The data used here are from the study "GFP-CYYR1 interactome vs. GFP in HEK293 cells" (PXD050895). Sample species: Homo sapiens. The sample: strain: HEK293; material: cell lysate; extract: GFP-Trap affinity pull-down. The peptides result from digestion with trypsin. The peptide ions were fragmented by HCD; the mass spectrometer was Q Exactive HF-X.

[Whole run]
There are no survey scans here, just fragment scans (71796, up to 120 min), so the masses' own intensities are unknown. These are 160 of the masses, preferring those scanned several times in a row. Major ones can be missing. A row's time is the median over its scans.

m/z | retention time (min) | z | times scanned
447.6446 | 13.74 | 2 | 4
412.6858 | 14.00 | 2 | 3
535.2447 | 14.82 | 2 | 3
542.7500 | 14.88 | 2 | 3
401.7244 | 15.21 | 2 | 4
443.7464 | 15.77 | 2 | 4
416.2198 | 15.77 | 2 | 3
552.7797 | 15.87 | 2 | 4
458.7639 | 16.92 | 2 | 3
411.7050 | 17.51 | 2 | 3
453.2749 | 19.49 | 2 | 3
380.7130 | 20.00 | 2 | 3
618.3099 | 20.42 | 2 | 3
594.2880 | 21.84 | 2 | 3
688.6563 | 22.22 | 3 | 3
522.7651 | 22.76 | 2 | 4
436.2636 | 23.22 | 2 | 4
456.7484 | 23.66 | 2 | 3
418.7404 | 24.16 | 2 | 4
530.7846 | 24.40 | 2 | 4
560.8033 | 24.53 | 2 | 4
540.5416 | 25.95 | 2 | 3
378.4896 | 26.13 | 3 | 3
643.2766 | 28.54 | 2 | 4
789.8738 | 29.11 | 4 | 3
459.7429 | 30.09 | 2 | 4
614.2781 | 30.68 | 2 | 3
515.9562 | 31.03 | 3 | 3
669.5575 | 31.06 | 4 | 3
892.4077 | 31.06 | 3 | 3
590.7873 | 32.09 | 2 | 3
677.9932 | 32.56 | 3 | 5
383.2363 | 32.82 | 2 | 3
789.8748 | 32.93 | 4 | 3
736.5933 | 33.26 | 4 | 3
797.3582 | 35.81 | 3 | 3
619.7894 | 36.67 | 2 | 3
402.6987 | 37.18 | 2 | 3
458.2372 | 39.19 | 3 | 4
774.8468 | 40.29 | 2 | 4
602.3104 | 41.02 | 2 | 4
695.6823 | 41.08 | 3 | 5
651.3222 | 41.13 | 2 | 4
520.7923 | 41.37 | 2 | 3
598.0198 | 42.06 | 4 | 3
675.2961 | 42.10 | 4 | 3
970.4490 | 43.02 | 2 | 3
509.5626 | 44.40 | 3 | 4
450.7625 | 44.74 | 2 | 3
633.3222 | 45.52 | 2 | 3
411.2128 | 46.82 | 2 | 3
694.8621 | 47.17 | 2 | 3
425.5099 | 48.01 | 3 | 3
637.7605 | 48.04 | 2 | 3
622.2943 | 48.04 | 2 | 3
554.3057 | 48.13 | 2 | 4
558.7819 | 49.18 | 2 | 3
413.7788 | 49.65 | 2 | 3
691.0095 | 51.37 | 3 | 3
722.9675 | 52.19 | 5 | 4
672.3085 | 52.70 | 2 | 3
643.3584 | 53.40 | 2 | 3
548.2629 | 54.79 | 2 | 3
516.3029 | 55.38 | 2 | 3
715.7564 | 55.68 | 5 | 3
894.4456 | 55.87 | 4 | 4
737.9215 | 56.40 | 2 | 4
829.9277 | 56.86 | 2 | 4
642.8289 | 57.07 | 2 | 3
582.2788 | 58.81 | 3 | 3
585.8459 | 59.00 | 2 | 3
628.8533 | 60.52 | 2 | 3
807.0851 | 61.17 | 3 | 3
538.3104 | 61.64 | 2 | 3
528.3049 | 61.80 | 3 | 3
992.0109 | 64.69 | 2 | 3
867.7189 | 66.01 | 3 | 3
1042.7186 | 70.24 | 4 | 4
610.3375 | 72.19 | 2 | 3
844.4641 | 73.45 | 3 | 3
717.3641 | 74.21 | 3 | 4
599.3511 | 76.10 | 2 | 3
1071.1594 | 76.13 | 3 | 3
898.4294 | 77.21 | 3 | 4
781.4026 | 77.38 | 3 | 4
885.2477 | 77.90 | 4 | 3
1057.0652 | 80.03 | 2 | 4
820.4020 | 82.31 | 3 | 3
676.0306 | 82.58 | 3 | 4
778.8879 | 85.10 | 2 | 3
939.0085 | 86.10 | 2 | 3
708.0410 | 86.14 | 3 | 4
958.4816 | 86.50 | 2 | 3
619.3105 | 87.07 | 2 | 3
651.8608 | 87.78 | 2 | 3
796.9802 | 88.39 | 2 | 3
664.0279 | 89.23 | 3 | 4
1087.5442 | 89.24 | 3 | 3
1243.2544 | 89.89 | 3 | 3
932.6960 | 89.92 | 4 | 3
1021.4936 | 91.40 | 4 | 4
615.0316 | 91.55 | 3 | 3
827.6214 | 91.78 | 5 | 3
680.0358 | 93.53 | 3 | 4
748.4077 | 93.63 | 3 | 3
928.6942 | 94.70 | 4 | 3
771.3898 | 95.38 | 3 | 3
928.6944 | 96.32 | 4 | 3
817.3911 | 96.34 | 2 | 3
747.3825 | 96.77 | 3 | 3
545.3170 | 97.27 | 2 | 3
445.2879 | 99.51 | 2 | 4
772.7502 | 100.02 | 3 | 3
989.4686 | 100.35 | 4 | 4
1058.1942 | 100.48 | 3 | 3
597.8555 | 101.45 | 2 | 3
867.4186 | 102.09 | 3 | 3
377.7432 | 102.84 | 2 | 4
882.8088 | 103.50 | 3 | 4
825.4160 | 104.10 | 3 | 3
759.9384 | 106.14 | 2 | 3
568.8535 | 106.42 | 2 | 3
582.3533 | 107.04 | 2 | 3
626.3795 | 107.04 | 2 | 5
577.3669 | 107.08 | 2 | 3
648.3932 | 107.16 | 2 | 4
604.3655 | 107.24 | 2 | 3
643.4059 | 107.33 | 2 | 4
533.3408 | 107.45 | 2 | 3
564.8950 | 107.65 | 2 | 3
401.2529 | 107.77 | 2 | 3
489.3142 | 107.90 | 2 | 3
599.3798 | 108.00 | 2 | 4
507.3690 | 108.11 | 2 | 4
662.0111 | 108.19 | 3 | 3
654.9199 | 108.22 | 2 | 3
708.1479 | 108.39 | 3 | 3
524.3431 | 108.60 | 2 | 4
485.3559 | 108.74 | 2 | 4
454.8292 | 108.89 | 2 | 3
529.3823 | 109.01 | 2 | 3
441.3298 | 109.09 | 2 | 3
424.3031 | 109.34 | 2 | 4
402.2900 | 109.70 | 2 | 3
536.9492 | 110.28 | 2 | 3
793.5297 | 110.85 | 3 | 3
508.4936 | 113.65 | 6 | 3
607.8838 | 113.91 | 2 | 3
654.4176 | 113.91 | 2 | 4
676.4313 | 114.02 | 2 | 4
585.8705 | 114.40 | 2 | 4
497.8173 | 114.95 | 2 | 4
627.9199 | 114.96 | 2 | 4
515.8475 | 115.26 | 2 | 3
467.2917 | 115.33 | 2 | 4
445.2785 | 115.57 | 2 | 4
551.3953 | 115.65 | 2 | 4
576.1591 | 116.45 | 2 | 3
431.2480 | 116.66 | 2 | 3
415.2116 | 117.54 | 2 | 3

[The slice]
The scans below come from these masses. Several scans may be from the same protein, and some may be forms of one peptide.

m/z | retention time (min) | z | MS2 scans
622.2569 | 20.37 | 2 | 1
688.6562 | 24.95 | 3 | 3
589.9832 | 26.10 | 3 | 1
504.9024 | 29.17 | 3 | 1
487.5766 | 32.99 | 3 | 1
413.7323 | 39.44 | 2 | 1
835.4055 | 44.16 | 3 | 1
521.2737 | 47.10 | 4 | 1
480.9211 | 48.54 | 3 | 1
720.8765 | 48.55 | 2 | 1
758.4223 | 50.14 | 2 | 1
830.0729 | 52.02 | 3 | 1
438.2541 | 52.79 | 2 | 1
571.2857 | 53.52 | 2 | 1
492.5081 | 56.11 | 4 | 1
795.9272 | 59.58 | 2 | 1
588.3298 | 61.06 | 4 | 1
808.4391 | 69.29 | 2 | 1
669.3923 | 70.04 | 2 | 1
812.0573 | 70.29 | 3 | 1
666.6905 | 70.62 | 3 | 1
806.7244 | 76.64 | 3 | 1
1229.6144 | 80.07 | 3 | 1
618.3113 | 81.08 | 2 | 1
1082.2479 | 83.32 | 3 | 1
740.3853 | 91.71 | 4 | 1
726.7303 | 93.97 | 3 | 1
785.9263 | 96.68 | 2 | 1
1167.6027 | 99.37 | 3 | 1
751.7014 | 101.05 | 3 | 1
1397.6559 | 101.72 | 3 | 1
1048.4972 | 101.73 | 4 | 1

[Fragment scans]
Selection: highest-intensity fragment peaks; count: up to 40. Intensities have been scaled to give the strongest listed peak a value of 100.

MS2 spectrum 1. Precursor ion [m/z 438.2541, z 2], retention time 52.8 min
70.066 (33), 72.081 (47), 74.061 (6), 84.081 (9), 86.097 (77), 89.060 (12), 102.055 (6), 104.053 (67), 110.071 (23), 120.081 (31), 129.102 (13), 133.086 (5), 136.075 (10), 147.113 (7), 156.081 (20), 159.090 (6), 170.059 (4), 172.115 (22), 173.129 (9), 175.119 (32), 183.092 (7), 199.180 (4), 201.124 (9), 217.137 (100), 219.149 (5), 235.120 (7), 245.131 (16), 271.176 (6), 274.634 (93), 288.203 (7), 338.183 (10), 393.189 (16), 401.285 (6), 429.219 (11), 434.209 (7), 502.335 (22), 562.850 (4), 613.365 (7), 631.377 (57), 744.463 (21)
Proposed sequence: MLETILR
Chance of being right: 99%
Runners-up: nothing close
From: CCR4-NOT transcription complex subunit 3 (CNOT3, O75175)
Identified fragments: 217.137 (a2); 86.097 (L/I immonium); 104.053 (M immonium); 631.377 (y5); 175.119 (y1); 502.335 (y4); 744.463 (y6); 245.131 (b2); 613.365 (y5-H2O); 288.203 (y2); 74.061 (T immonium); 102.055 (E immonium); 401.285 (y3); 271.176 (y2-NH3)

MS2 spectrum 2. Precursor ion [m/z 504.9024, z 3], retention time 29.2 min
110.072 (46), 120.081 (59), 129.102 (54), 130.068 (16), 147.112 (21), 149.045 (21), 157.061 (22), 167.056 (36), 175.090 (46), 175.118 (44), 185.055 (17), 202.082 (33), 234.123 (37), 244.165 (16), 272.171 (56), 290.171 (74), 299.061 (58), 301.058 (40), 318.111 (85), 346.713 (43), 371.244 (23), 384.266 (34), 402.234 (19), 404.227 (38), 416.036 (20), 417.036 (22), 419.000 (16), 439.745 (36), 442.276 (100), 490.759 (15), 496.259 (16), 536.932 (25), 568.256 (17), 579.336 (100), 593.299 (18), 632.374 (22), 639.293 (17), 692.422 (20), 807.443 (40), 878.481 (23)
Proposed sequence: SNSDESNFSEKLR
Chance of being right: 90%
Runners-up: nothing close
From: B-cell lymphoma/leukemia 10 (BCL10, O95999)
Identified fragments: 120.081 (F immonium); 175.118 (y1); 202.082 (b2); 632.374 (y5); 185.055 (b2-NH3); 490.759 (y8++)

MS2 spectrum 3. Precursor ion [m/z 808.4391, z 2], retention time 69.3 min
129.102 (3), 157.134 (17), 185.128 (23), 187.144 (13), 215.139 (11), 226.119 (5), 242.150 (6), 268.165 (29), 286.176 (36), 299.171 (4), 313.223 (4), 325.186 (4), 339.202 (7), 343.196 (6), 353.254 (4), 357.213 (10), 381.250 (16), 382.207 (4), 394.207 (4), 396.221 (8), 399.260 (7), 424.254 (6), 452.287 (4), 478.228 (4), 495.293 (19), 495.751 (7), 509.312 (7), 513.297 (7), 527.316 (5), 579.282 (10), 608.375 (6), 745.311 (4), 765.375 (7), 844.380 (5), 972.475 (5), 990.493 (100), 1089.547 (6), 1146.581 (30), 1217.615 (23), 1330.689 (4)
Proposed sequence: AITIAGVPQSVTECVK
Chance of being right: 99%
Runners-up: nothing close
From: Poly(rC)-binding protein 1 (PCBP1, Q15365)
Identified fragments: 990.493 (y9); 286.176 (b3); 1146.581 (y11); 268.165 (b3-H2O); 1217.615 (y12); 185.128 (b2); 157.134 (a2); 381.250 (b4-H2O); 187.144 (internal IT-CO); 215.139 (internal IT); 579.282 (y5); 509.312 (b6-H2O); 495.751 (y9++); 765.375 (y7); 399.260 (b4); 608.375 (b7-H2O); 343.196 (internal TIAG); 1089.547 (y10); 242.150 (internal IAG); 527.316 (b6); 972.475 (y9-H2O); 226.119 (internal PQ); 1330.689 (y13); 382.207 (internal GVPQ); 478.228 (y4); 325.186 (internal VPQ); 452.287 (b5-H2O); 129.102 (y1-H2O)

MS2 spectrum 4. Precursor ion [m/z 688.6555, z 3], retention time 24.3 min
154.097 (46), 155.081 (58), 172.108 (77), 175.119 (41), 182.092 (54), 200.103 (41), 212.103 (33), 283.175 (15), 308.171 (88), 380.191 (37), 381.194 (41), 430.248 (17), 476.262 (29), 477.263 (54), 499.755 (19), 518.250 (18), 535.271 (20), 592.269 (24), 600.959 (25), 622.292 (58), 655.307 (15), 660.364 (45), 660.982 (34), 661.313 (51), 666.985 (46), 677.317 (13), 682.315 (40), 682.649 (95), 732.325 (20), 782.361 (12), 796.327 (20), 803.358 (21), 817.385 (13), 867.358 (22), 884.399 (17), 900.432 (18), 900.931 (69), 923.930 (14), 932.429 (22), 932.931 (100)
Proposed sequence: unknown

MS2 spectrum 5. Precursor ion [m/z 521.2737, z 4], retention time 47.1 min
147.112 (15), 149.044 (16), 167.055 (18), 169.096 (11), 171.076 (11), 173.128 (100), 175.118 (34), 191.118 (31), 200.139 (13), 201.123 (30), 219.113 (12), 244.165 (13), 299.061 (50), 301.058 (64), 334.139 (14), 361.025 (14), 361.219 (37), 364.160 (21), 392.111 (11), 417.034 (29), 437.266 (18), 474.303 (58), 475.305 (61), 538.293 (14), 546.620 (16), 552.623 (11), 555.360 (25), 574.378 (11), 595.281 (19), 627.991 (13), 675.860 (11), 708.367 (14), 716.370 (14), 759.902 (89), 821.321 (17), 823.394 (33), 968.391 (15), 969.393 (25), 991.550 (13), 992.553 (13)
Proposed sequence: SLPEHPAFQSDTGISALRR
Chance of being right: 90%
Runners-up: nothing close
From: TBC1 domain family member 8B (TBC1D8B, Q0IIM8)
Identified fragments: 173.128 (a2); 759.902 (y14++); 175.118 (y1); 201.123 (b2); 364.160 (internal PEH); 437.266 (y8++); 538.293 (y10++); 627.991 (y17+++); 675.860 (y12++); 552.623 (y15+++)

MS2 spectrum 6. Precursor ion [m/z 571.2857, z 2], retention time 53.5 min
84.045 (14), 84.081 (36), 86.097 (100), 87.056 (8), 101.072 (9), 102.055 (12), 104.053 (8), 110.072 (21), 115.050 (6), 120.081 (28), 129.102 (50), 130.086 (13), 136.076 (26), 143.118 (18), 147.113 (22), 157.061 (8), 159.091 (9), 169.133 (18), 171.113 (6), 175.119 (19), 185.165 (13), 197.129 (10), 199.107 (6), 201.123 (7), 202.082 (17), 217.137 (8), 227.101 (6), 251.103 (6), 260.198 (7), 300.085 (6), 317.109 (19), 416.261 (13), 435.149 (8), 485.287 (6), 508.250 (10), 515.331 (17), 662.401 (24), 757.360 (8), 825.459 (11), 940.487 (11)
Proposed sequence: SNDYFVLQR
Chance of being right: 99%
Runners-up: nothing close
From: TBC1 domain family member 8B (TBC1D8B, Q0IIM8)
Identified fragments: 86.097 (L/I immonium); 120.081 (F immonium); 136.076 (Y immonium); 662.401 (y5); 175.119 (y1); 317.109 (b3); 515.331 (y4); 202.082 (b2); 84.045 (Q-NH3 immonium); 416.261 (y3); 940.487 (y7); 825.459 (y6); 101.072 (Q immonium); 87.056 (N immonium); 300.085 (b3-NH3)

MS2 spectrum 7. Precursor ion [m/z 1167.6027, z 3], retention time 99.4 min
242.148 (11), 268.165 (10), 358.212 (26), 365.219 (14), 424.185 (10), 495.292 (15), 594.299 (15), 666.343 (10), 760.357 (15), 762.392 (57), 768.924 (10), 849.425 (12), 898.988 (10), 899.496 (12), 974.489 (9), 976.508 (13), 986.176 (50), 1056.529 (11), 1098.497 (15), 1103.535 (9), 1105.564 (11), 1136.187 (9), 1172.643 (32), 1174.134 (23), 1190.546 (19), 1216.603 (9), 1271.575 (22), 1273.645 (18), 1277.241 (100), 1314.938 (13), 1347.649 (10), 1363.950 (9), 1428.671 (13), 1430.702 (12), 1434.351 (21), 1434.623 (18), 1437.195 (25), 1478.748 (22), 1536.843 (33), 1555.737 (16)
Proposed sequence: AITIAGVPQSVTECVKQICLVMLETLSQ[Deamidated]SPQGR
Chance of being right: 30%
Runners-up: AITIAGVPQSVTECVKQICLVMLETLSQSPQ[Deamidated]GR (25%)
Too few site-determining ions to place the modification firmly.
From: Poly(rC)-binding protein 1 (PCBP1, Q15365), if the peptide is right
Identified fragments, taking the likeliest candidate: 1478.748 (y27-H2O++); 1273.645 (y23-NH3++); 760.357 (y7); 268.165 (b3-H2O); 1347.649 (y12); 974.489 (y9); 1103.535 (y10); 1216.603 (y11)

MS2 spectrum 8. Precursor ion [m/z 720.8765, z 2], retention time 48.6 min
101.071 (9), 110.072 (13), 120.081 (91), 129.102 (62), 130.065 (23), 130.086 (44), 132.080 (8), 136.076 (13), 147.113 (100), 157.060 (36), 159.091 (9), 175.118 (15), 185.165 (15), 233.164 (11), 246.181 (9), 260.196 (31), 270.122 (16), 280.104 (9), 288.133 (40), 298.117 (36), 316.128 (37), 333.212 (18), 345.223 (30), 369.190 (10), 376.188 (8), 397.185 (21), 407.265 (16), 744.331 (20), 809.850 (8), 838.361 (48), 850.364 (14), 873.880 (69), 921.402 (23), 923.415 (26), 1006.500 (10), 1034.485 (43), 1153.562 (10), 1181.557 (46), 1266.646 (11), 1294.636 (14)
Proposed sequence: NSYVRDDAIFIK
Chance of being right: 90%
Runners-up: nothing close
From: TNF receptor-associated factor 2 (TRAF2, Q12933)
Identified fragments: 147.113 (y1); 120.081 (F immonium); 129.102 (y1-H2O); 1181.557 (b10); 130.086 (y1-NH3); 1034.485 (b9); 260.196 (y2); 921.402 (b8); 407.265 (y3); 1294.636 (b11); 850.364 (b7); 136.076 (Y immonium); 1266.646 (a11); 1153.562 (a10)

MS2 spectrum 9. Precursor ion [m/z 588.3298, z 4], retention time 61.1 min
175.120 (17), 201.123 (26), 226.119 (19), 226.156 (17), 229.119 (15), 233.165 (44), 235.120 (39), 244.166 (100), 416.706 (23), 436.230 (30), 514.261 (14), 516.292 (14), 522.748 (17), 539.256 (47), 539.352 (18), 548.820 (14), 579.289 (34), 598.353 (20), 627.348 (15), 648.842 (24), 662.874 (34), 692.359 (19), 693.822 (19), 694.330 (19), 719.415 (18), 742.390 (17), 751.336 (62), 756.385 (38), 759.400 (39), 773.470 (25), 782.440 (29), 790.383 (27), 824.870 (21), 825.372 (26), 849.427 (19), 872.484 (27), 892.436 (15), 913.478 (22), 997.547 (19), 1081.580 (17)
Proposed sequence: LDKPLTNMLEVVSHPHPVVPK
Chance of being right: 99%
Runners-up: nothing close
From: A-kinase anchor protein 13 (AKAP13, Q12802)
Identified fragments: 244.166 (y2); 662.874 (y12++); 782.440 (b7); 201.123 (a2); 773.470 (y7); 913.478 (b8); 598.353 (y11++); 997.547 (y9); 539.352 (y5); 719.415 (y13++); 226.156 (y2-H2O); 229.119 (b2); 548.820 (y10++)

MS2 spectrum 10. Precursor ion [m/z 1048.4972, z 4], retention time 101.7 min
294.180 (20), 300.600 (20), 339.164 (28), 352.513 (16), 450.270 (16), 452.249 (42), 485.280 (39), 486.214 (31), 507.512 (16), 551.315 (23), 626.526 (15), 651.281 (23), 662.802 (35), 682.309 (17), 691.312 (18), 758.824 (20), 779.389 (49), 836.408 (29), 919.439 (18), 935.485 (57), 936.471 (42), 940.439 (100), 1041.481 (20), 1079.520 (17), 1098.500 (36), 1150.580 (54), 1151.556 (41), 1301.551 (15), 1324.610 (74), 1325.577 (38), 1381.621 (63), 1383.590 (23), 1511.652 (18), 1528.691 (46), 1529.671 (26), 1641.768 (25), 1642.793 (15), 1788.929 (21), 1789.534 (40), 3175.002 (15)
Proposed sequence: LQEDPPVGVSGAPSENNIM[Oxidation]QWNAVIFGPEGTPFEDGTFK
Chance of being right: 90%
Runners-up: nothing close
From: Ubiquitin-conjugating enzyme E2 B (UBE2B, P63146)
Identified fragments: 940.439 (y8); 1324.610 (y12); 1381.621 (y13); 935.485 (b9); 1150.580 (b12); 779.389 (b7); 1528.691 (y14); 452.249 (y4); 1098.500 (y10); 662.802 (y12++); 486.214 (b4); 836.408 (b8); 1641.768 (y15); 1041.481 (y9); 294.180 (y2); 691.312 (y13++); 1511.652 (y14-NH3); 682.309 (y13-H2O++); 1079.520 (b11); 450.270 (internal PPVGV)

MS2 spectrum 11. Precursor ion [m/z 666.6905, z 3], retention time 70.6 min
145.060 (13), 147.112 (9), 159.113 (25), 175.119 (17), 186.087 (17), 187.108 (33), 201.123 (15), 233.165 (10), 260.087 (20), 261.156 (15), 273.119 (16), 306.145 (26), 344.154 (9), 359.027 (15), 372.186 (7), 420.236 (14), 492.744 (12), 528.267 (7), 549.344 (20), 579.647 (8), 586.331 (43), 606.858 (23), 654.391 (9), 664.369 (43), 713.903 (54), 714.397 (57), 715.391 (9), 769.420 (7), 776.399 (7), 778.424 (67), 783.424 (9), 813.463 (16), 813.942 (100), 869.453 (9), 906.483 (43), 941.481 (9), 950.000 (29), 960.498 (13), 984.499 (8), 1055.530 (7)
Proposed sequence: VSGQAEVDDILAAVRPTTR
Chance of being right: 99%
Runners-up: nothing close
From: Selenocysteine lyase (SCLY, Q96I15)
Identified fragments: 813.942 (y15++); 778.424 (y14++); 713.903 (y13++); 664.369 (y12++); 906.483 (y17++); 187.108 (b2); 950.000 (y18++); 159.113 (a2); 606.858 (y11++); 549.344 (y10++); 175.119 (y1); 186.087 (internal GQ); 273.119 (internal SGQ); 145.060 (internal SG); 869.453 (y16-NH3++); 941.481 (y18-NH3++); 344.154 (internal SGQA); 769.420 (y14-H2O++); 372.186 (b4)

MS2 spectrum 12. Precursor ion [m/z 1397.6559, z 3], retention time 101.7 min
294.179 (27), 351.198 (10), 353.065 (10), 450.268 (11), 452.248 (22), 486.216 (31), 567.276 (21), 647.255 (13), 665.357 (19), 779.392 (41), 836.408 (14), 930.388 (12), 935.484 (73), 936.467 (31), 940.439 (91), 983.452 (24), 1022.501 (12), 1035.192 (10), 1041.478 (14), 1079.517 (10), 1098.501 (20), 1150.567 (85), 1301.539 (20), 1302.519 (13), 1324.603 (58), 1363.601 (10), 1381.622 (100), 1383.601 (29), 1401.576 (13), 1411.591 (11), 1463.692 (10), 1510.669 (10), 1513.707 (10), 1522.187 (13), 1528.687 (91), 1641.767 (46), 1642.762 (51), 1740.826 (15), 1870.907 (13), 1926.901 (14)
Same neutral mass as scan 10, at another charge and at about the same time. Recurring here: scan 10's y4, y8, y9, y10, y12, y13, y14 and y15.
Proposed sequence: LQEDPPVGVSGAPSENNIM[Oxidation]QWNAVIFGPEGTPFEDGTFK
Chance of being right: 99%
Runners-up: nothing close
From: Ubiquitin-conjugating enzyme E2 B (UBE2B, P63146)
Identified fragments: 1381.622 (y13); 1528.687 (y14); 940.439 (y8); 1150.567 (b12); 935.484 (b9); 1324.603 (y12); 1642.762 (y15 iso1); 1641.767 (y15); 779.392 (b7); 486.216 (b4); 294.179 (y2); 452.248 (y4); 567.276 (y5); 1098.501 (y10); 1740.826 (y16); 836.408 (b8); 1041.478 (y9); 1022.501 (b10); 450.268 (internal PPVGV); 351.198 (internal PPVG); 1510.669 (y14-H2O); 1079.517 (b11); 1363.601 (y13-H2O); 1463.692 (b15)

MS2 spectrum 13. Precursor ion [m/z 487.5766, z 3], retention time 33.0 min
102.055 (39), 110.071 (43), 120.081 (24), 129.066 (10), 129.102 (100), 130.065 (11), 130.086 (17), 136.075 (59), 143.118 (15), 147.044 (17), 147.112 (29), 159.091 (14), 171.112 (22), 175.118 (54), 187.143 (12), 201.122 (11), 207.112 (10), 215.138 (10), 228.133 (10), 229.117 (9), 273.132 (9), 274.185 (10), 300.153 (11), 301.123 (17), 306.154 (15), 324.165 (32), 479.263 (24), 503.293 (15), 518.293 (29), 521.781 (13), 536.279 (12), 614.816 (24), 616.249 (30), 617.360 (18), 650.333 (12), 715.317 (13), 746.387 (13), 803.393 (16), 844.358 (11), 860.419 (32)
Proposed sequence: HYWEVEVGDKAK
Chance of being right: 90%
Runners-up: nothing close
From: Zinc finger protein RFP (TRIM27, P14373)
Identified fragments: 129.102 (y1-H2O); 136.075 (Y immonium); 110.071 (H immonium); 102.055 (E immonium); 616.249 (b4); 518.293 (y5); 147.112 (y1); 617.360 (y6); 130.086 (y1-NH3); 159.091 (W immonium); 715.317 (b5); 201.122 (y2-NH3); 844.358 (b6); 273.132 (a2)

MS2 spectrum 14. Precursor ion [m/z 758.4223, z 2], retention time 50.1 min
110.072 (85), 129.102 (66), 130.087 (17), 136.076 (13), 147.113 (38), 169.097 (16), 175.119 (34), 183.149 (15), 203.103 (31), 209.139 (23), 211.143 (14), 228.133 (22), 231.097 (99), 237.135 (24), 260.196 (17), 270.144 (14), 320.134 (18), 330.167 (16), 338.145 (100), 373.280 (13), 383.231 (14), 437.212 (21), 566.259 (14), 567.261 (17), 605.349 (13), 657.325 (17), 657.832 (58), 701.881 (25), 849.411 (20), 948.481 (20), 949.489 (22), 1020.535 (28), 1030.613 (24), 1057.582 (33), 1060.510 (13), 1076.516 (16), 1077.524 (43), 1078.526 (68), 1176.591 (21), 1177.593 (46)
Proposed sequence: IPATLSTGNTNSVLK
Chance of being right: 90%
Runners-up: nothing close
From: Zinc finger MYM-type protein 6 (ZMYM6, O95789)
Identified fragments: 129.102 (y1-H2O); 147.113 (y1); 1020.535 (y10); 701.881 (y14++); 260.196 (y2); 130.087 (y1-NH3); 183.149 (a2); 383.231 (b4); 211.143 (b2)

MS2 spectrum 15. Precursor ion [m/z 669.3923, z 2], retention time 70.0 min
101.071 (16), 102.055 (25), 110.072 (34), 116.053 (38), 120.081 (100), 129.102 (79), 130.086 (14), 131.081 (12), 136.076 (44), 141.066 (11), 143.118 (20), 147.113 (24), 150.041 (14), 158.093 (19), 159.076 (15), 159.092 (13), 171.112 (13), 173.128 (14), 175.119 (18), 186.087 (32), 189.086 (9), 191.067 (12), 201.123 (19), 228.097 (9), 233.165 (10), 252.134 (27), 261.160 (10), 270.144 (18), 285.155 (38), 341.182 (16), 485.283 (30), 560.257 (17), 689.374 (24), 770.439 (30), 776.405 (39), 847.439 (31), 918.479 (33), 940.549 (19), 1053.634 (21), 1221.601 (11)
Proposed sequence: NAVLGLPVALQDK
Chance of being right: 90%
Runners-up: nothing close
From: A-kinase anchor protein 13 (AKAP13, Q12802)
Identified fragments: 129.102 (y1-H2O); 285.155 (b3); 186.087 (b2); 770.439 (y7); 147.113 (y1); 1053.634 (y10); 940.549 (y9); 158.093 (a2); 101.071 (Q immonium); 130.086 (y1-NH3)

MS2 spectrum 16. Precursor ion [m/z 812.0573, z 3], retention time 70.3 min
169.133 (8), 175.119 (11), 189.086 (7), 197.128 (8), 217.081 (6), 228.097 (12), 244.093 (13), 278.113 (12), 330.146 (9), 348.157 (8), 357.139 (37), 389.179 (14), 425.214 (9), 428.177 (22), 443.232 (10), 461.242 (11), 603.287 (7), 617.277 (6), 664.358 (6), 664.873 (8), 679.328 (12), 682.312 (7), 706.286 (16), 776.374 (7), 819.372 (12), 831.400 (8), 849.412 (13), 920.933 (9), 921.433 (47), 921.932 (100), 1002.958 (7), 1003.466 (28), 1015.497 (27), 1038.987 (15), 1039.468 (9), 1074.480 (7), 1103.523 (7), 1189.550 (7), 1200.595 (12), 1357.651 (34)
Proposed sequence: VM[Oxidation]TIPYQPMPASSPVICAGGQDR
Chance of being right: 90%
Runners-up: nothing close
From: Poly(rC)-binding protein 1 (PCBP1, Q15365)
Identified fragments: 1357.651 (y14); 1015.497 (y10); 706.286 (y7); 389.179 (internal PYQ); 849.412 (b7); 819.372 (y8); 679.328 (y14++); 461.242 (b4); 175.119 (y1); 443.232 (b4-H2O); 330.146 (b3-H2O); 831.400 (b7-H2O); 348.157 (b3); 603.287 (y6); 1189.550 (y12); 617.277 (internal PYQPM)

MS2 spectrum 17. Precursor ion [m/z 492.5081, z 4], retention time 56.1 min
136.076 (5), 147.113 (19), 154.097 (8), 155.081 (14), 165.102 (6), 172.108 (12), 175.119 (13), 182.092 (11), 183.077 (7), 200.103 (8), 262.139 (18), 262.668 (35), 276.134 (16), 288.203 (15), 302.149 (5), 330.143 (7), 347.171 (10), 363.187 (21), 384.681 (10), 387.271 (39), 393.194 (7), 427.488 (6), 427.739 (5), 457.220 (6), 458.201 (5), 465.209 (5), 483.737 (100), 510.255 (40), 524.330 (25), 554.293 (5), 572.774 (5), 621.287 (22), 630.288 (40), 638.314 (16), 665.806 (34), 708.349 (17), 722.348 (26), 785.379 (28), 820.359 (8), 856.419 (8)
Proposed sequence: MEDRLDRLDDAIHVLR
Chance of being right: 90%
Runners-up: nothing close
From: Transcription factor 12 (TCF12, Q99081)
Identified fragments: 630.288 (b10++); 387.271 (y3); 262.668 (y4++); 665.806 (b11++); 722.348 (b12++); 524.330 (y4); 621.287 (b10-H2O++); 288.203 (y2); 175.119 (y1); 427.488 (y14++++); 572.774 (b9++); 427.739 (y14++++ iso1)

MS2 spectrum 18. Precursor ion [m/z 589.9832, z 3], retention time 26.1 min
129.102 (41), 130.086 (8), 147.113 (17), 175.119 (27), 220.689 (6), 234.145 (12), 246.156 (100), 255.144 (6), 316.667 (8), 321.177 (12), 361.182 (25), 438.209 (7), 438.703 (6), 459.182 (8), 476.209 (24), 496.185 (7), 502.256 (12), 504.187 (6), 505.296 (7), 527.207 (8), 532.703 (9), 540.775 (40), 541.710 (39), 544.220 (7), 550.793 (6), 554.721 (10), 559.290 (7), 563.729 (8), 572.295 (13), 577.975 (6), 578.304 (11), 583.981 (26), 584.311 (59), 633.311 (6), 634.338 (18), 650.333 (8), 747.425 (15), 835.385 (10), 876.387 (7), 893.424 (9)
Proposed sequence: QHRLDQDKIEALSSK
Chance of being right: 99%
Runners-up: nothing close
From: TNF receptor-associated factor 2 (TRAF2, Q12933)
Identified fragments: 584.311 (p-NH3+++); 129.102 (y1-H2O); 583.981 (p-H2O+++); 634.338 (y6); 147.113 (y1); 747.425 (y7); 321.177 (y3); 234.145 (y2); 502.256 (b8-H2O++); 893.424 (b7); 650.333 (b5); 130.086 (y1-NH3); 316.667 (b5-H2O++); 505.296 (y5); 559.290 (b9-NH3++); 438.209 (b7-H2O++); 438.703 (b7-NH3++); 633.311 (b5-NH3)

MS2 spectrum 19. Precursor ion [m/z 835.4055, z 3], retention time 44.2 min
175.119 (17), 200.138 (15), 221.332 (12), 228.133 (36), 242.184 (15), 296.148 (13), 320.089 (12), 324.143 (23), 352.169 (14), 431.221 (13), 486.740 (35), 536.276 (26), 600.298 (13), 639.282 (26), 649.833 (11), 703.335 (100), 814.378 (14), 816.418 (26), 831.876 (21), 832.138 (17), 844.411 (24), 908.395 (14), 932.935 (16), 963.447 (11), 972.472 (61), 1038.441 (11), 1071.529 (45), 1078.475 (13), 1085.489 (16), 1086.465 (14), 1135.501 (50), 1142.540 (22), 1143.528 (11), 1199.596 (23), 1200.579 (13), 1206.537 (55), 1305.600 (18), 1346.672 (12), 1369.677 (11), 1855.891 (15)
Proposed sequence: EIRESTGAQVQVAGDM[Oxidation]LPNSTER
Chance of being right: 99%
Runners-up: nothing close
From: Poly(rC)-binding protein 1 (PCBP1, Q15365) (or a close relative)
Identified fragments: 703.335 (y6); 972.472 (b9); 1206.537 (y11); 1135.501 (y10); 1071.529 (b10); 228.133 (internal QV); 486.740 (b9++); 536.276 (b10++); 816.418 (y7); 844.411 (b8); 1199.596 (b11); 1142.540 (y11-CH4SO); 1305.600 (y12); 175.119 (y1); 200.138 (internal QV-CO); 352.169 (y6++); 1078.475 (y9); 600.298 (b11++); 320.089 (internal GDM[Oxidation]); 963.447 (y8); 649.833 (b12++)

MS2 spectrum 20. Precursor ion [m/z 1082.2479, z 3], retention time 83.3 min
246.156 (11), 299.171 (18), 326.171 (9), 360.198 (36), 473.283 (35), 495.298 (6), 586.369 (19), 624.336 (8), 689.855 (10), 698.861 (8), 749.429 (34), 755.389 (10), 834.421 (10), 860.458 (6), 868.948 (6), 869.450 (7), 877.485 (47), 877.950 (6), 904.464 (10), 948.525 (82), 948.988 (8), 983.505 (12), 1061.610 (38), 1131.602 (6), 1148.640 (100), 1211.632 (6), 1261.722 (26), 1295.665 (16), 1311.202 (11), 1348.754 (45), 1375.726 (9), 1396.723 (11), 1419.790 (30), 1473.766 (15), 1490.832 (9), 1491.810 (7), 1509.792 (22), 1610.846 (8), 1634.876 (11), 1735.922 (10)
Proposed sequence: IANPVEGSSGRQVTITGSAASISLAQYLINAR
Chance of being right: 99%
Runners-up: nothing close
From: Poly(rC)-binding protein 1 (PCBP1, Q15365)
Identified fragments: 1148.640 (y10); 948.525 (y8); 877.485 (y7); 1348.754 (y12); 1061.610 (y9); 360.198 (y3); 473.283 (y4); 749.429 (y6); 1419.790 (y13); 1261.722 (y11); 1509.792 (b15); 586.369 (y5); 299.171 (b3); 1295.665 (b13); 1473.766 (y29++); 983.505 (b21-H2O++); 1311.202 (y26++); 246.156 (y2); 1634.876 (y16); 1396.723 (b14); 904.464 (b19-H2O++); 689.855 (b14-H2O++); 1735.922 (y17); 1375.726 (y27++); 326.171 (internal PVE); 1490.832 (y14); 948.988 (b20++); 624.336 (b6); 1610.846 (b16); 698.861 (b14++); 869.450 (b18-NH3++); 877.950 (b18++); 1131.602 (y10-NH3); 868.948 (b18-H2O++); 495.298 (b5); 860.458 (y7-NH3)

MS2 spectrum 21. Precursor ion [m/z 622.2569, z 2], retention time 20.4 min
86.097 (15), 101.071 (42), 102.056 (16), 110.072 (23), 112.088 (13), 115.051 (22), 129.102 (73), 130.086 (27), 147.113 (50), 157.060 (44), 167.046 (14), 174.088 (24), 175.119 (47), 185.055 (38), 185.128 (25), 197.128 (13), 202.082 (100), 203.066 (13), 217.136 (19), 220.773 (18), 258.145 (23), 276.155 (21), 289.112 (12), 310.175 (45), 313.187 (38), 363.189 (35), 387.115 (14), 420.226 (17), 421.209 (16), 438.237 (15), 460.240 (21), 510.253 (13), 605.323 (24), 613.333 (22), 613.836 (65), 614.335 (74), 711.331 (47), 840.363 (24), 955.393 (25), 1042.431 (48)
Proposed sequence: SNSDESNFSEK
Chance of being right: 99%
Runners-up: nothing close
From: B-cell lymphoma/leukemia 10 (BCL10, O95999)
Identified fragments: 202.082 (b2); 129.102 (y1-H2O); 147.113 (y1); 1042.431 (y9); 711.331 (y6); 185.055 (b2-NH3); 363.189 (y3); 130.086 (y1-NH3); 955.393 (y8); 840.363 (y7); 174.088 (a2); 258.145 (y2-H2O); 276.155 (y2); 102.056 (E immonium); 387.115 (b4-NH3); 203.066 (internal SD); 510.253 (y4); 289.112 (b3)

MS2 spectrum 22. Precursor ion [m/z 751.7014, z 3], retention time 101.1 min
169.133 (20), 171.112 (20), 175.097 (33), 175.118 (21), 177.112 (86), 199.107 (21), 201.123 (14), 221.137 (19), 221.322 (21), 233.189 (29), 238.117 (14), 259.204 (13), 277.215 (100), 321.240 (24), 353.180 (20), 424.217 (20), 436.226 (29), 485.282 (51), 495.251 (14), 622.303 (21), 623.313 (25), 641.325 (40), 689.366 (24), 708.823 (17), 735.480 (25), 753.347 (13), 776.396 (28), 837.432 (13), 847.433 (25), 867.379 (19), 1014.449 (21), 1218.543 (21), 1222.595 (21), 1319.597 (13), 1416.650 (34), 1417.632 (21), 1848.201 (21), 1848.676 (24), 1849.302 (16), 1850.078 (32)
Proposed sequence: QQLAAEPVPTGFFNMWGFGR
Chance of being right: 99%
Runners-up: nothing close
From: WD repeat-containing protein 41 (WDR41, Q9HAD4)
Identified fragments: 641.325 (b6); 1416.650 (y12); 436.226 (y4); 623.313 (b6-H2O); 1014.449 (y8); 1218.543 (y10); 622.303 (y5); 1222.595 (b12-NH3); 175.118 (y1); 353.180 (b3-NH3); 424.217 (b4-NH3); 867.379 (y7); 708.823 (y12++); 495.251 (b5-NH3); 753.347 (y6); 1319.597 (y11); 837.432 (b8)

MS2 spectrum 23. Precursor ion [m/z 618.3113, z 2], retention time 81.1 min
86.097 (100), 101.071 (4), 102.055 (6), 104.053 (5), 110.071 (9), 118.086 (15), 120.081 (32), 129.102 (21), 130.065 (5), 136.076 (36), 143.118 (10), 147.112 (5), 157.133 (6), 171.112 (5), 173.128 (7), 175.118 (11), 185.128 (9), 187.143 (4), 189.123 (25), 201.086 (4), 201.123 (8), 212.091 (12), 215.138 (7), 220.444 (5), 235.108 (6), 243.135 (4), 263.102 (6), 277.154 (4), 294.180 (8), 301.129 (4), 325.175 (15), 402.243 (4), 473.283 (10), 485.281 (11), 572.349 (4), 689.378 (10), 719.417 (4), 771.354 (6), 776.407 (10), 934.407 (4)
Proposed sequence: LEENGDLYLAV
Chance of being right: 99%
Runners-up: nothing close
From: WD repeat-containing protein 41 (WDR41, Q9HAD4)
Identified fragments: 86.097 (L/I immonium); 136.076 (Y immonium); 189.123 (y2); 118.086 (y1); 185.128 (internal LA); 215.138 (a2); 771.354 (b7); 102.055 (E immonium); 157.133 (internal LA-CO); 171.112 (y2-H2O); 934.407 (b8); 243.135 (b2); 277.154 (internal LY)

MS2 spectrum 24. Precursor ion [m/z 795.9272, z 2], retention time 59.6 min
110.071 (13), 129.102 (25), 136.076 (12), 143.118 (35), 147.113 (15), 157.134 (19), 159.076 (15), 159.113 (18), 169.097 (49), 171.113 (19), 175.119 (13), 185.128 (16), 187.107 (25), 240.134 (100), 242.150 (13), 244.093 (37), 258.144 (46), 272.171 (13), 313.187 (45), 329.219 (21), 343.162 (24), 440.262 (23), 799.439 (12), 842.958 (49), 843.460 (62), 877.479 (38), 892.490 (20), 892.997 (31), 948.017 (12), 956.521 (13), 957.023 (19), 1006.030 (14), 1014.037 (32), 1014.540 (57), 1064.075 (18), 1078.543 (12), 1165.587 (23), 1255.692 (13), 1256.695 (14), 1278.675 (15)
Proposed sequence: ALQLSNSPGASSAFLK
Chance of being right: 90%
Runners-up: nothing close
From: A-kinase anchor protein 13 (AKAP13, Q12802)
Identified fragments: 313.187 (b3); 877.479 (y9); 129.102 (y1-H2O); 1165.587 (y12); 157.134 (a2); 185.128 (b2); 147.113 (y1); 1278.675 (y13); 1078.543 (y11)

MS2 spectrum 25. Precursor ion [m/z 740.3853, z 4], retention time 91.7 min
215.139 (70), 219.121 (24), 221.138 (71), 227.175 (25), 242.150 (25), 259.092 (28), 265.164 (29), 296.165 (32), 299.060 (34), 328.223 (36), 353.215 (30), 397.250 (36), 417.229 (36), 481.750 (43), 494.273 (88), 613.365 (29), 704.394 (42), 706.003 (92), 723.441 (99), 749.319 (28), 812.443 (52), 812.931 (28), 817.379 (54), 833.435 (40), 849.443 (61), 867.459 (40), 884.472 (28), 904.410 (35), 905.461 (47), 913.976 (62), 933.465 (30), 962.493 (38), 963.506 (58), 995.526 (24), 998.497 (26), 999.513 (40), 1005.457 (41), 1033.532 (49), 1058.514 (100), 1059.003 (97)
Proposed sequence: GHSVLPLEEAVEGFKEQIQNQLDHLK
Chance of being right: 90%
Runners-up: nothing close
From: Zinc finger protein RFP (TRIM27, P14373)
Identified fragments: 494.273 (b5); 913.976 (y15++); 849.443 (y14++); 963.506 (y16++); 1033.532 (b10); 905.461 (y15-NH3++); 481.750 (b9++); 867.459 (y7); 962.493 (b9); 417.229 (b8++); 397.250 (y3); 296.165 (b6++); 995.526 (y8)

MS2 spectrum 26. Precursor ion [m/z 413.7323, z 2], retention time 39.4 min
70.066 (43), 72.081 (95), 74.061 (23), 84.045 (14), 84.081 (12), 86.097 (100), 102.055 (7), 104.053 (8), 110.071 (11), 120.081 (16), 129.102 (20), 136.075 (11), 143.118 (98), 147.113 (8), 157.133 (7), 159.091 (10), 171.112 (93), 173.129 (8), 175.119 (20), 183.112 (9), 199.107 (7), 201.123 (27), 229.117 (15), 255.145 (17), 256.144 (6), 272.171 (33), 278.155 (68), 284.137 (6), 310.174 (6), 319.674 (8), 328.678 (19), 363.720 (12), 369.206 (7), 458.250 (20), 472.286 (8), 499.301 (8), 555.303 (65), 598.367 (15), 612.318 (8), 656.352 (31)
Proposed sequence: AVTPWPR
Chance of being right: 99%
Runners-up: nothing close
From: Iron-sulfur cluster assembly 2 homolog, mitochondrial (ISCA2, Q86U28)
Identified fragments: 143.118 (a2); 72.081 (V immonium); 171.112 (b2); 278.155 (y4++); 70.066 (P immonium); 272.171 (y2); 656.352 (y5); 201.123 (internal VT); 74.061 (T immonium); 175.119 (y1); 458.250 (y3); 328.678 (y5++); 255.145 (y2-NH3); 159.091 (W immonium); 183.112 (internal VT-H2O); 173.129 (internal VT-CO); 319.674 (y5-H2O++); 199.107 (internal TP); 256.144 (internal PW-CO); 284.137 (internal PW)

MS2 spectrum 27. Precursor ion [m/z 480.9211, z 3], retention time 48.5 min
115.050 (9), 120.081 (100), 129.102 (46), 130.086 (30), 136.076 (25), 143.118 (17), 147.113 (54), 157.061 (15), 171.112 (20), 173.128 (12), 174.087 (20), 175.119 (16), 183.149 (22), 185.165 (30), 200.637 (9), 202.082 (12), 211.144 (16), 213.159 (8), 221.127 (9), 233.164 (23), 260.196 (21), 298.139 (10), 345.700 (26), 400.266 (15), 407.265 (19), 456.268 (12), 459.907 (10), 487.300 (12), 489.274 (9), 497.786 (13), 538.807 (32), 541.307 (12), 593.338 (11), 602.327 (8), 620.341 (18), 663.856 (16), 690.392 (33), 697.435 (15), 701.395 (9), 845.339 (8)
Same neutral mass as scan 8, at another charge and at about the same time. Shared peaks include that scan's y1, y2 and y3.
Proposed sequence: NSYVRDDAIFIK
Chance of being right: 99%
Runners-up: nothing close
From: TNF receptor-associated factor 2 (TRAF2, Q12933)
Identified fragments: 120.081 (F immonium); 147.113 (y1); 129.102 (y1-H2O); 538.807 (y9++); 130.086 (y1-NH3); 136.076 (Y immonium); 260.196 (y2); 174.087 (a2); 407.265 (y3); 620.341 (y10++); 663.856 (y11++); 202.082 (b2); 489.274 (y8++)

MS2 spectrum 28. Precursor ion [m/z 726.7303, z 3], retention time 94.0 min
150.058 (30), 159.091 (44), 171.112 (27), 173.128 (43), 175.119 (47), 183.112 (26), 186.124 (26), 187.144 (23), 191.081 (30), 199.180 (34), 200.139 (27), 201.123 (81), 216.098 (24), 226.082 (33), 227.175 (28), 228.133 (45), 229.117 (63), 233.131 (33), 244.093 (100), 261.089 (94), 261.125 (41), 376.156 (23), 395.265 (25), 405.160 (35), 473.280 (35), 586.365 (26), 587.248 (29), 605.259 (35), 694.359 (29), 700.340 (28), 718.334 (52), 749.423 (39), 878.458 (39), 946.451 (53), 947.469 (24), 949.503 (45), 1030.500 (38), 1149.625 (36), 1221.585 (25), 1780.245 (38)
Against scan 20, the neutral mass is about 1066.55 Da lighter. Shared peaks include that scan's y4, y5 and y6.
Proposed sequence: QVTITGSAASISLAQ[Deamidated]YLINAR
Chance of being right: 90%
Runners-up: nothing close
From: Poly(rC)-binding protein 1 (PCBP1, Q15365)
Identified fragments: 175.119 (y1); 949.503 (y8); 228.133 (b2); 878.458 (y7); 749.423 (y6); 1149.625 (y10); 473.280 (y4); 200.139 (a2); 586.365 (y5); 216.098 (internal GSA)

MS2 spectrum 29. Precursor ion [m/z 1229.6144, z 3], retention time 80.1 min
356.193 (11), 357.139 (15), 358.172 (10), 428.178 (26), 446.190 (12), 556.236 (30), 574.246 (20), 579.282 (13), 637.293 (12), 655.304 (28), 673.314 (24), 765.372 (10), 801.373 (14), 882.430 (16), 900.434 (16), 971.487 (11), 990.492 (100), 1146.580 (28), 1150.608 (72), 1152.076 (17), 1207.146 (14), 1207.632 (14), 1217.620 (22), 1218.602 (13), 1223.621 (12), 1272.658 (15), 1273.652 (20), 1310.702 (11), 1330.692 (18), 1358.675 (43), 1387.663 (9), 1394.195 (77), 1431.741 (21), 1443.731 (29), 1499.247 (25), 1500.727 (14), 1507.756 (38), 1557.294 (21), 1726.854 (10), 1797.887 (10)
Relative to scan 3, the neutral mass is about 2070.96 Da heavier. The peaks in common include scan 3's y5, y7, y9, y11, y12 and y13.
Proposed sequence: ESTGAQVQVAGDMLPNSTERAITIAGVPQSVTECVK
Chance of being right: 90%
Runners-up: nothing close
From: Poly(rC)-binding protein 1 (PCBP1, Q15365)
Identified fragments: 990.492 (y9); 1394.195 (y27++); 1150.608 (y22++); 1358.675 (y26++); 1507.756 (y29++); 556.236 (b6-H2O); 1443.731 (y28++); 1146.580 (y11); 655.304 (b7-H2O); 428.178 (b5-H2O); 1499.247 (y29-NH3++); 673.314 (b7); 1217.620 (y12); 1431.741 (y14); 1557.294 (y30++); 574.246 (b6); 1330.692 (y13); 882.430 (b9-H2O); 900.434 (b9); 357.139 (b4-H2O); 1272.658 (y24++); 1207.146 (y23++); 801.373 (b8); 579.282 (y5); 446.190 (b5); 1223.621 (p-H2O+++); 971.487 (b10); 356.193 (internal QVQ); 765.372 (y7); 358.172 (internal TGAQ); 1726.854 (y34-H2O++); 1387.663 (b14)

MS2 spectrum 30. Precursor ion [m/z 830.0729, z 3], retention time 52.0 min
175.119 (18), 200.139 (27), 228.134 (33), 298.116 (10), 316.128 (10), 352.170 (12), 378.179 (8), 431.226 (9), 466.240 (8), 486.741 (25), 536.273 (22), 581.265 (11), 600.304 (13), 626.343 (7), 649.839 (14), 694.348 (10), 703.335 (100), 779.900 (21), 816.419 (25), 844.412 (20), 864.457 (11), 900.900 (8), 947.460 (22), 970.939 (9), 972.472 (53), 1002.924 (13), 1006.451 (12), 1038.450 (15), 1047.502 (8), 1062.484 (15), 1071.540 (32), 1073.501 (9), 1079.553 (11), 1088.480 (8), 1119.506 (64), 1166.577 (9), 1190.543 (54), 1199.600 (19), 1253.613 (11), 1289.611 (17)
Relative to scan 19, this peptide measures about 16.00 Da lighter. The peaks in common include scan 19's b10++, b11, b11++, b12++, y1, y6, y6++ and y7. Moved by the same mass: scan 19's y8 to 947.460, y9 to 1062.484, y10 to 1119.506, y11 to 1190.543, y12 to 1289.611.
Proposed sequence: EIRESTGAQVQVAGDMLPNSTER
Chance of being right: 99%
Runners-up: nothing close
From: Poly(rC)-binding protein 1 (PCBP1, Q15365) (or a close relative)
Identified fragments: 703.335 (y6); 1119.506 (y10); 1190.543 (y11); 972.472 (b9); 228.134 (internal QV); 1071.540 (b10); 200.139 (internal QV-CO); 486.741 (b9++); 816.419 (y7); 536.273 (b10++); 947.460 (y8); 844.412 (b8); 1199.600 (b11); 175.119 (y1); 1289.611 (y12); 1062.484 (y9); 649.839 (b12++); 600.304 (b11++); 352.170 (y6++)

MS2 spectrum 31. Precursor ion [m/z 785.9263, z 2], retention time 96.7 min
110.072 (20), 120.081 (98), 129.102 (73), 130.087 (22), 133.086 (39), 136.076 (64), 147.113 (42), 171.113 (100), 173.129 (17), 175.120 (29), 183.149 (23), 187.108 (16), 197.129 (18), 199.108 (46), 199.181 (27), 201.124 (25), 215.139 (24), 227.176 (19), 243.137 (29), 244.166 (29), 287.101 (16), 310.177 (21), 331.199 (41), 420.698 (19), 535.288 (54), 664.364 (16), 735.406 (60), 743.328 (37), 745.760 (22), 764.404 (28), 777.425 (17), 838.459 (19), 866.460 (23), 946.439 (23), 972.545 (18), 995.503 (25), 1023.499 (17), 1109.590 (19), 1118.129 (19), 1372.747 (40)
Proposed sequence: TPPGSLELLQPGFSK
Chance of being right: 70%
Runners-up: nothing close
From: TNF receptor-associated factor 2 (TRAF2, Q12933), if the peptide is right
Identified fragments: 171.113 (a2); 120.081 (F immonium); 129.102 (y1-H2O); 735.406 (y14++); 535.288 (y5); 199.108 (b2); 147.113 (y1); 1372.747 (y13); 130.087 (y1-NH3)

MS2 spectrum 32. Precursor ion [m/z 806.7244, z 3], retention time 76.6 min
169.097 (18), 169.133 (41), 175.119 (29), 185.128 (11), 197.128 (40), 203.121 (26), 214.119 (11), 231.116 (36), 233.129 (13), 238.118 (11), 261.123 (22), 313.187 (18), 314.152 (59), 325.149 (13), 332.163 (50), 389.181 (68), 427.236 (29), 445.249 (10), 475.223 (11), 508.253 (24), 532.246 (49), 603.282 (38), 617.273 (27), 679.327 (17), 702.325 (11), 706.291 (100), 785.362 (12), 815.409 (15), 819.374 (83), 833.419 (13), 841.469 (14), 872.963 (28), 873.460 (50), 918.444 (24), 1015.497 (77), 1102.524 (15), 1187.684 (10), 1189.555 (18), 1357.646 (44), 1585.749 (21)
Against scan 16, the neutral mass is about 16.00 Da lighter. The peaks in common include scan 16's y1, y6, y7, y8, y10, y12, y14 and y14++. Shifted by that mass: scan 16's b3 to 332.163, b4 to 445.249, b7 to 833.419.
Proposed sequence: VMTIPYQPMPASSPVICAGGQDR
Chance of being right: 99%
Runners-up: nothing close
From: Poly(rC)-binding protein 1 (PCBP1, Q15365)
Identified fragments: 706.291 (y7); 819.374 (y8); 1015.497 (y10); 389.181 (internal PYQ); 314.152 (b3-H2O); 332.163 (b3); 532.246 (y5); 1357.646 (y14); 169.133 (internal PV-CO); 197.128 (internal PV); 603.282 (y6); 231.116 (b2); 427.236 (b4-H2O); 175.119 (y1); 617.273 (internal PYQPM); 203.121 (a2); 918.444 (y9); 508.253 (y10++); 261.123 (internal PY); 1585.749 (y16); 1189.555 (y12); 169.097 (internal PA); 679.327 (y14++); 815.409 (b7-H2O); 1102.524 (y11); 233.129 (internal PY-CO); 833.419 (b7); 475.223 (y4); 238.118 (y4++); 445.249 (b4)

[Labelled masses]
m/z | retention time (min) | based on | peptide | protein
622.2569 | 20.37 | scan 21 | SNSDESNFSEK | BCL10
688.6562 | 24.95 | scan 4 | unlabelled | -
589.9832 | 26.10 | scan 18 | QHRLDQDKIEALSSK | TRAF2
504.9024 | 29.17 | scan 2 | SNSDESNFSEKLR | BCL10
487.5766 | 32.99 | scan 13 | HYWEVEVGDKAK | TRIM27
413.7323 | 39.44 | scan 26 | AVTPWPR | ISCA2
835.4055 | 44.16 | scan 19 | EIRESTGAQVQVAGDM[Oxidation]LPNSTER | PCBP1 (or a close relative)
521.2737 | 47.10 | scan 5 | SLPEHPAFQSDTGISALRR | TBC1D8B
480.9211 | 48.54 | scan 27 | NSYVRDDAIFIK | TRAF2
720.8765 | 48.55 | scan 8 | NSYVRDDAIFIK | TRAF2
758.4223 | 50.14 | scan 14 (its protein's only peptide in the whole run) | IPATLSTGNTNSVLK | ZMYM6 (rests on one peptide)
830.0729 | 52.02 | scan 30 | EIRESTGAQVQVAGDMLPNSTER | PCBP1 (or a close relative)
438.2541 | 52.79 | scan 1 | MLETILR | CNOT3
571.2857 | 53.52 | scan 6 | SNDYFVLQR | TBC1D8B
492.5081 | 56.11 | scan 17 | MEDRLDRLDDAIHVLR | TCF12
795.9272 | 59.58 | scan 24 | ALQLSNSPGASSAFLK | AKAP13
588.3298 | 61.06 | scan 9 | LDKPLTNMLEVVSHPHPVVPK | AKAP13
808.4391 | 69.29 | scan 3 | AITIAGVPQSVTECVK | PCBP1
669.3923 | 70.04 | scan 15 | NAVLGLPVALQDK | AKAP13
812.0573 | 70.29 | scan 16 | VM[Oxidation]TIPYQPMPASSPVICAGGQDR | PCBP1
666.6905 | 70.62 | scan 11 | VSGQAEVDDILAAVRPTTR | SCLY
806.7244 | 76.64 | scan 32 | VMTIPYQPMPASSPVICAGGQDR | PCBP1
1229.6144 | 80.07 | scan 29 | ESTGAQVQVAGDMLPNSTERAITIAGVPQSVTECVK | PCBP1
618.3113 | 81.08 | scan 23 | LEENGDLYLAV | WDR41
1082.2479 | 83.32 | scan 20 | IANPVEGSSGRQVTITGSAASISLAQYLINAR | PCBP1
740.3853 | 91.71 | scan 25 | GHSVLPLEEAVEGFKEQIQNQLDHLK | TRIM27
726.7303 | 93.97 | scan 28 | QVTITGSAASISLAQ[Deamidated]YLINAR | PCBP1
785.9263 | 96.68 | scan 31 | TPPGSLELLQPGFSK (uncertain) | TRAF2, if the peptide is right
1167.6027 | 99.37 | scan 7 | AITIAGVPQSVTECVKQICLVMLETLSQ[Deamidated]SPQGR (only a guess) | PCBP1, if the peptide is right
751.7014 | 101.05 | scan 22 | QQLAAEPVPTGFFNMWGFGR | WDR41
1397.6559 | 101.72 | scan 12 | LQEDPPVGVSGAPSENNIM[Oxidation]QWNAVIFGPEGTPFEDGTFK | UBE2B
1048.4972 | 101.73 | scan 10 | LQEDPPVGVSGAPSENNIM[Oxidation]QWNAVIFGPEGTPFEDGTFK | UBE2B

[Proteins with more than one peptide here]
- Scans 2 and 21: 2 peptides of B-cell lymphoma/leukemia 10 (BCL10, O95999). These scans cover residues 136-148 of its 233 residues.
- Scans 3, 16, 19, 20, 28, 29, 30 and 32: 6 peptides of Poly(rC)-binding protein 1 (PCBP1, Q15365). These scans cover residues 122-160, 178-200 and 315-346 of its 356 residues. 1 of the peptides could also come from a close relative. Scan 7 may belong here too.
- Scans 5 and 6: 2 peptides of TBC1 domain family member 8B (TBC1D8B, Q0IIM8). These scans cover residues 22-30 and 539-557 of its 1120 residues.
- Scans 8, 18 and 27: 2 peptides of TNF receptor-associated factor 2 (TRAF2, Q12933). These scans cover residues 306-320 and 482-493 of its 501 residues. Scan 31 may belong here too.
- Scans 9, 15 and 24: 3 peptides of A-kinase anchor protein 13 (AKAP13, Q12802). These scans cover residues 748-768, 977-992 and 1127-1139 of its 2813 residues.
- Scans 13 and 25: 2 peptides of Zinc finger protein RFP (TRIM27, P14373). These scans cover residues 126-151 and 371-382 of its 513 residues.
- Scans 22 and 23: 2 peptides of WD repeat-containing protein 41 (WDR41, Q9HAD4). These scans cover residues 355-374 and 449-459 of its 459 residues.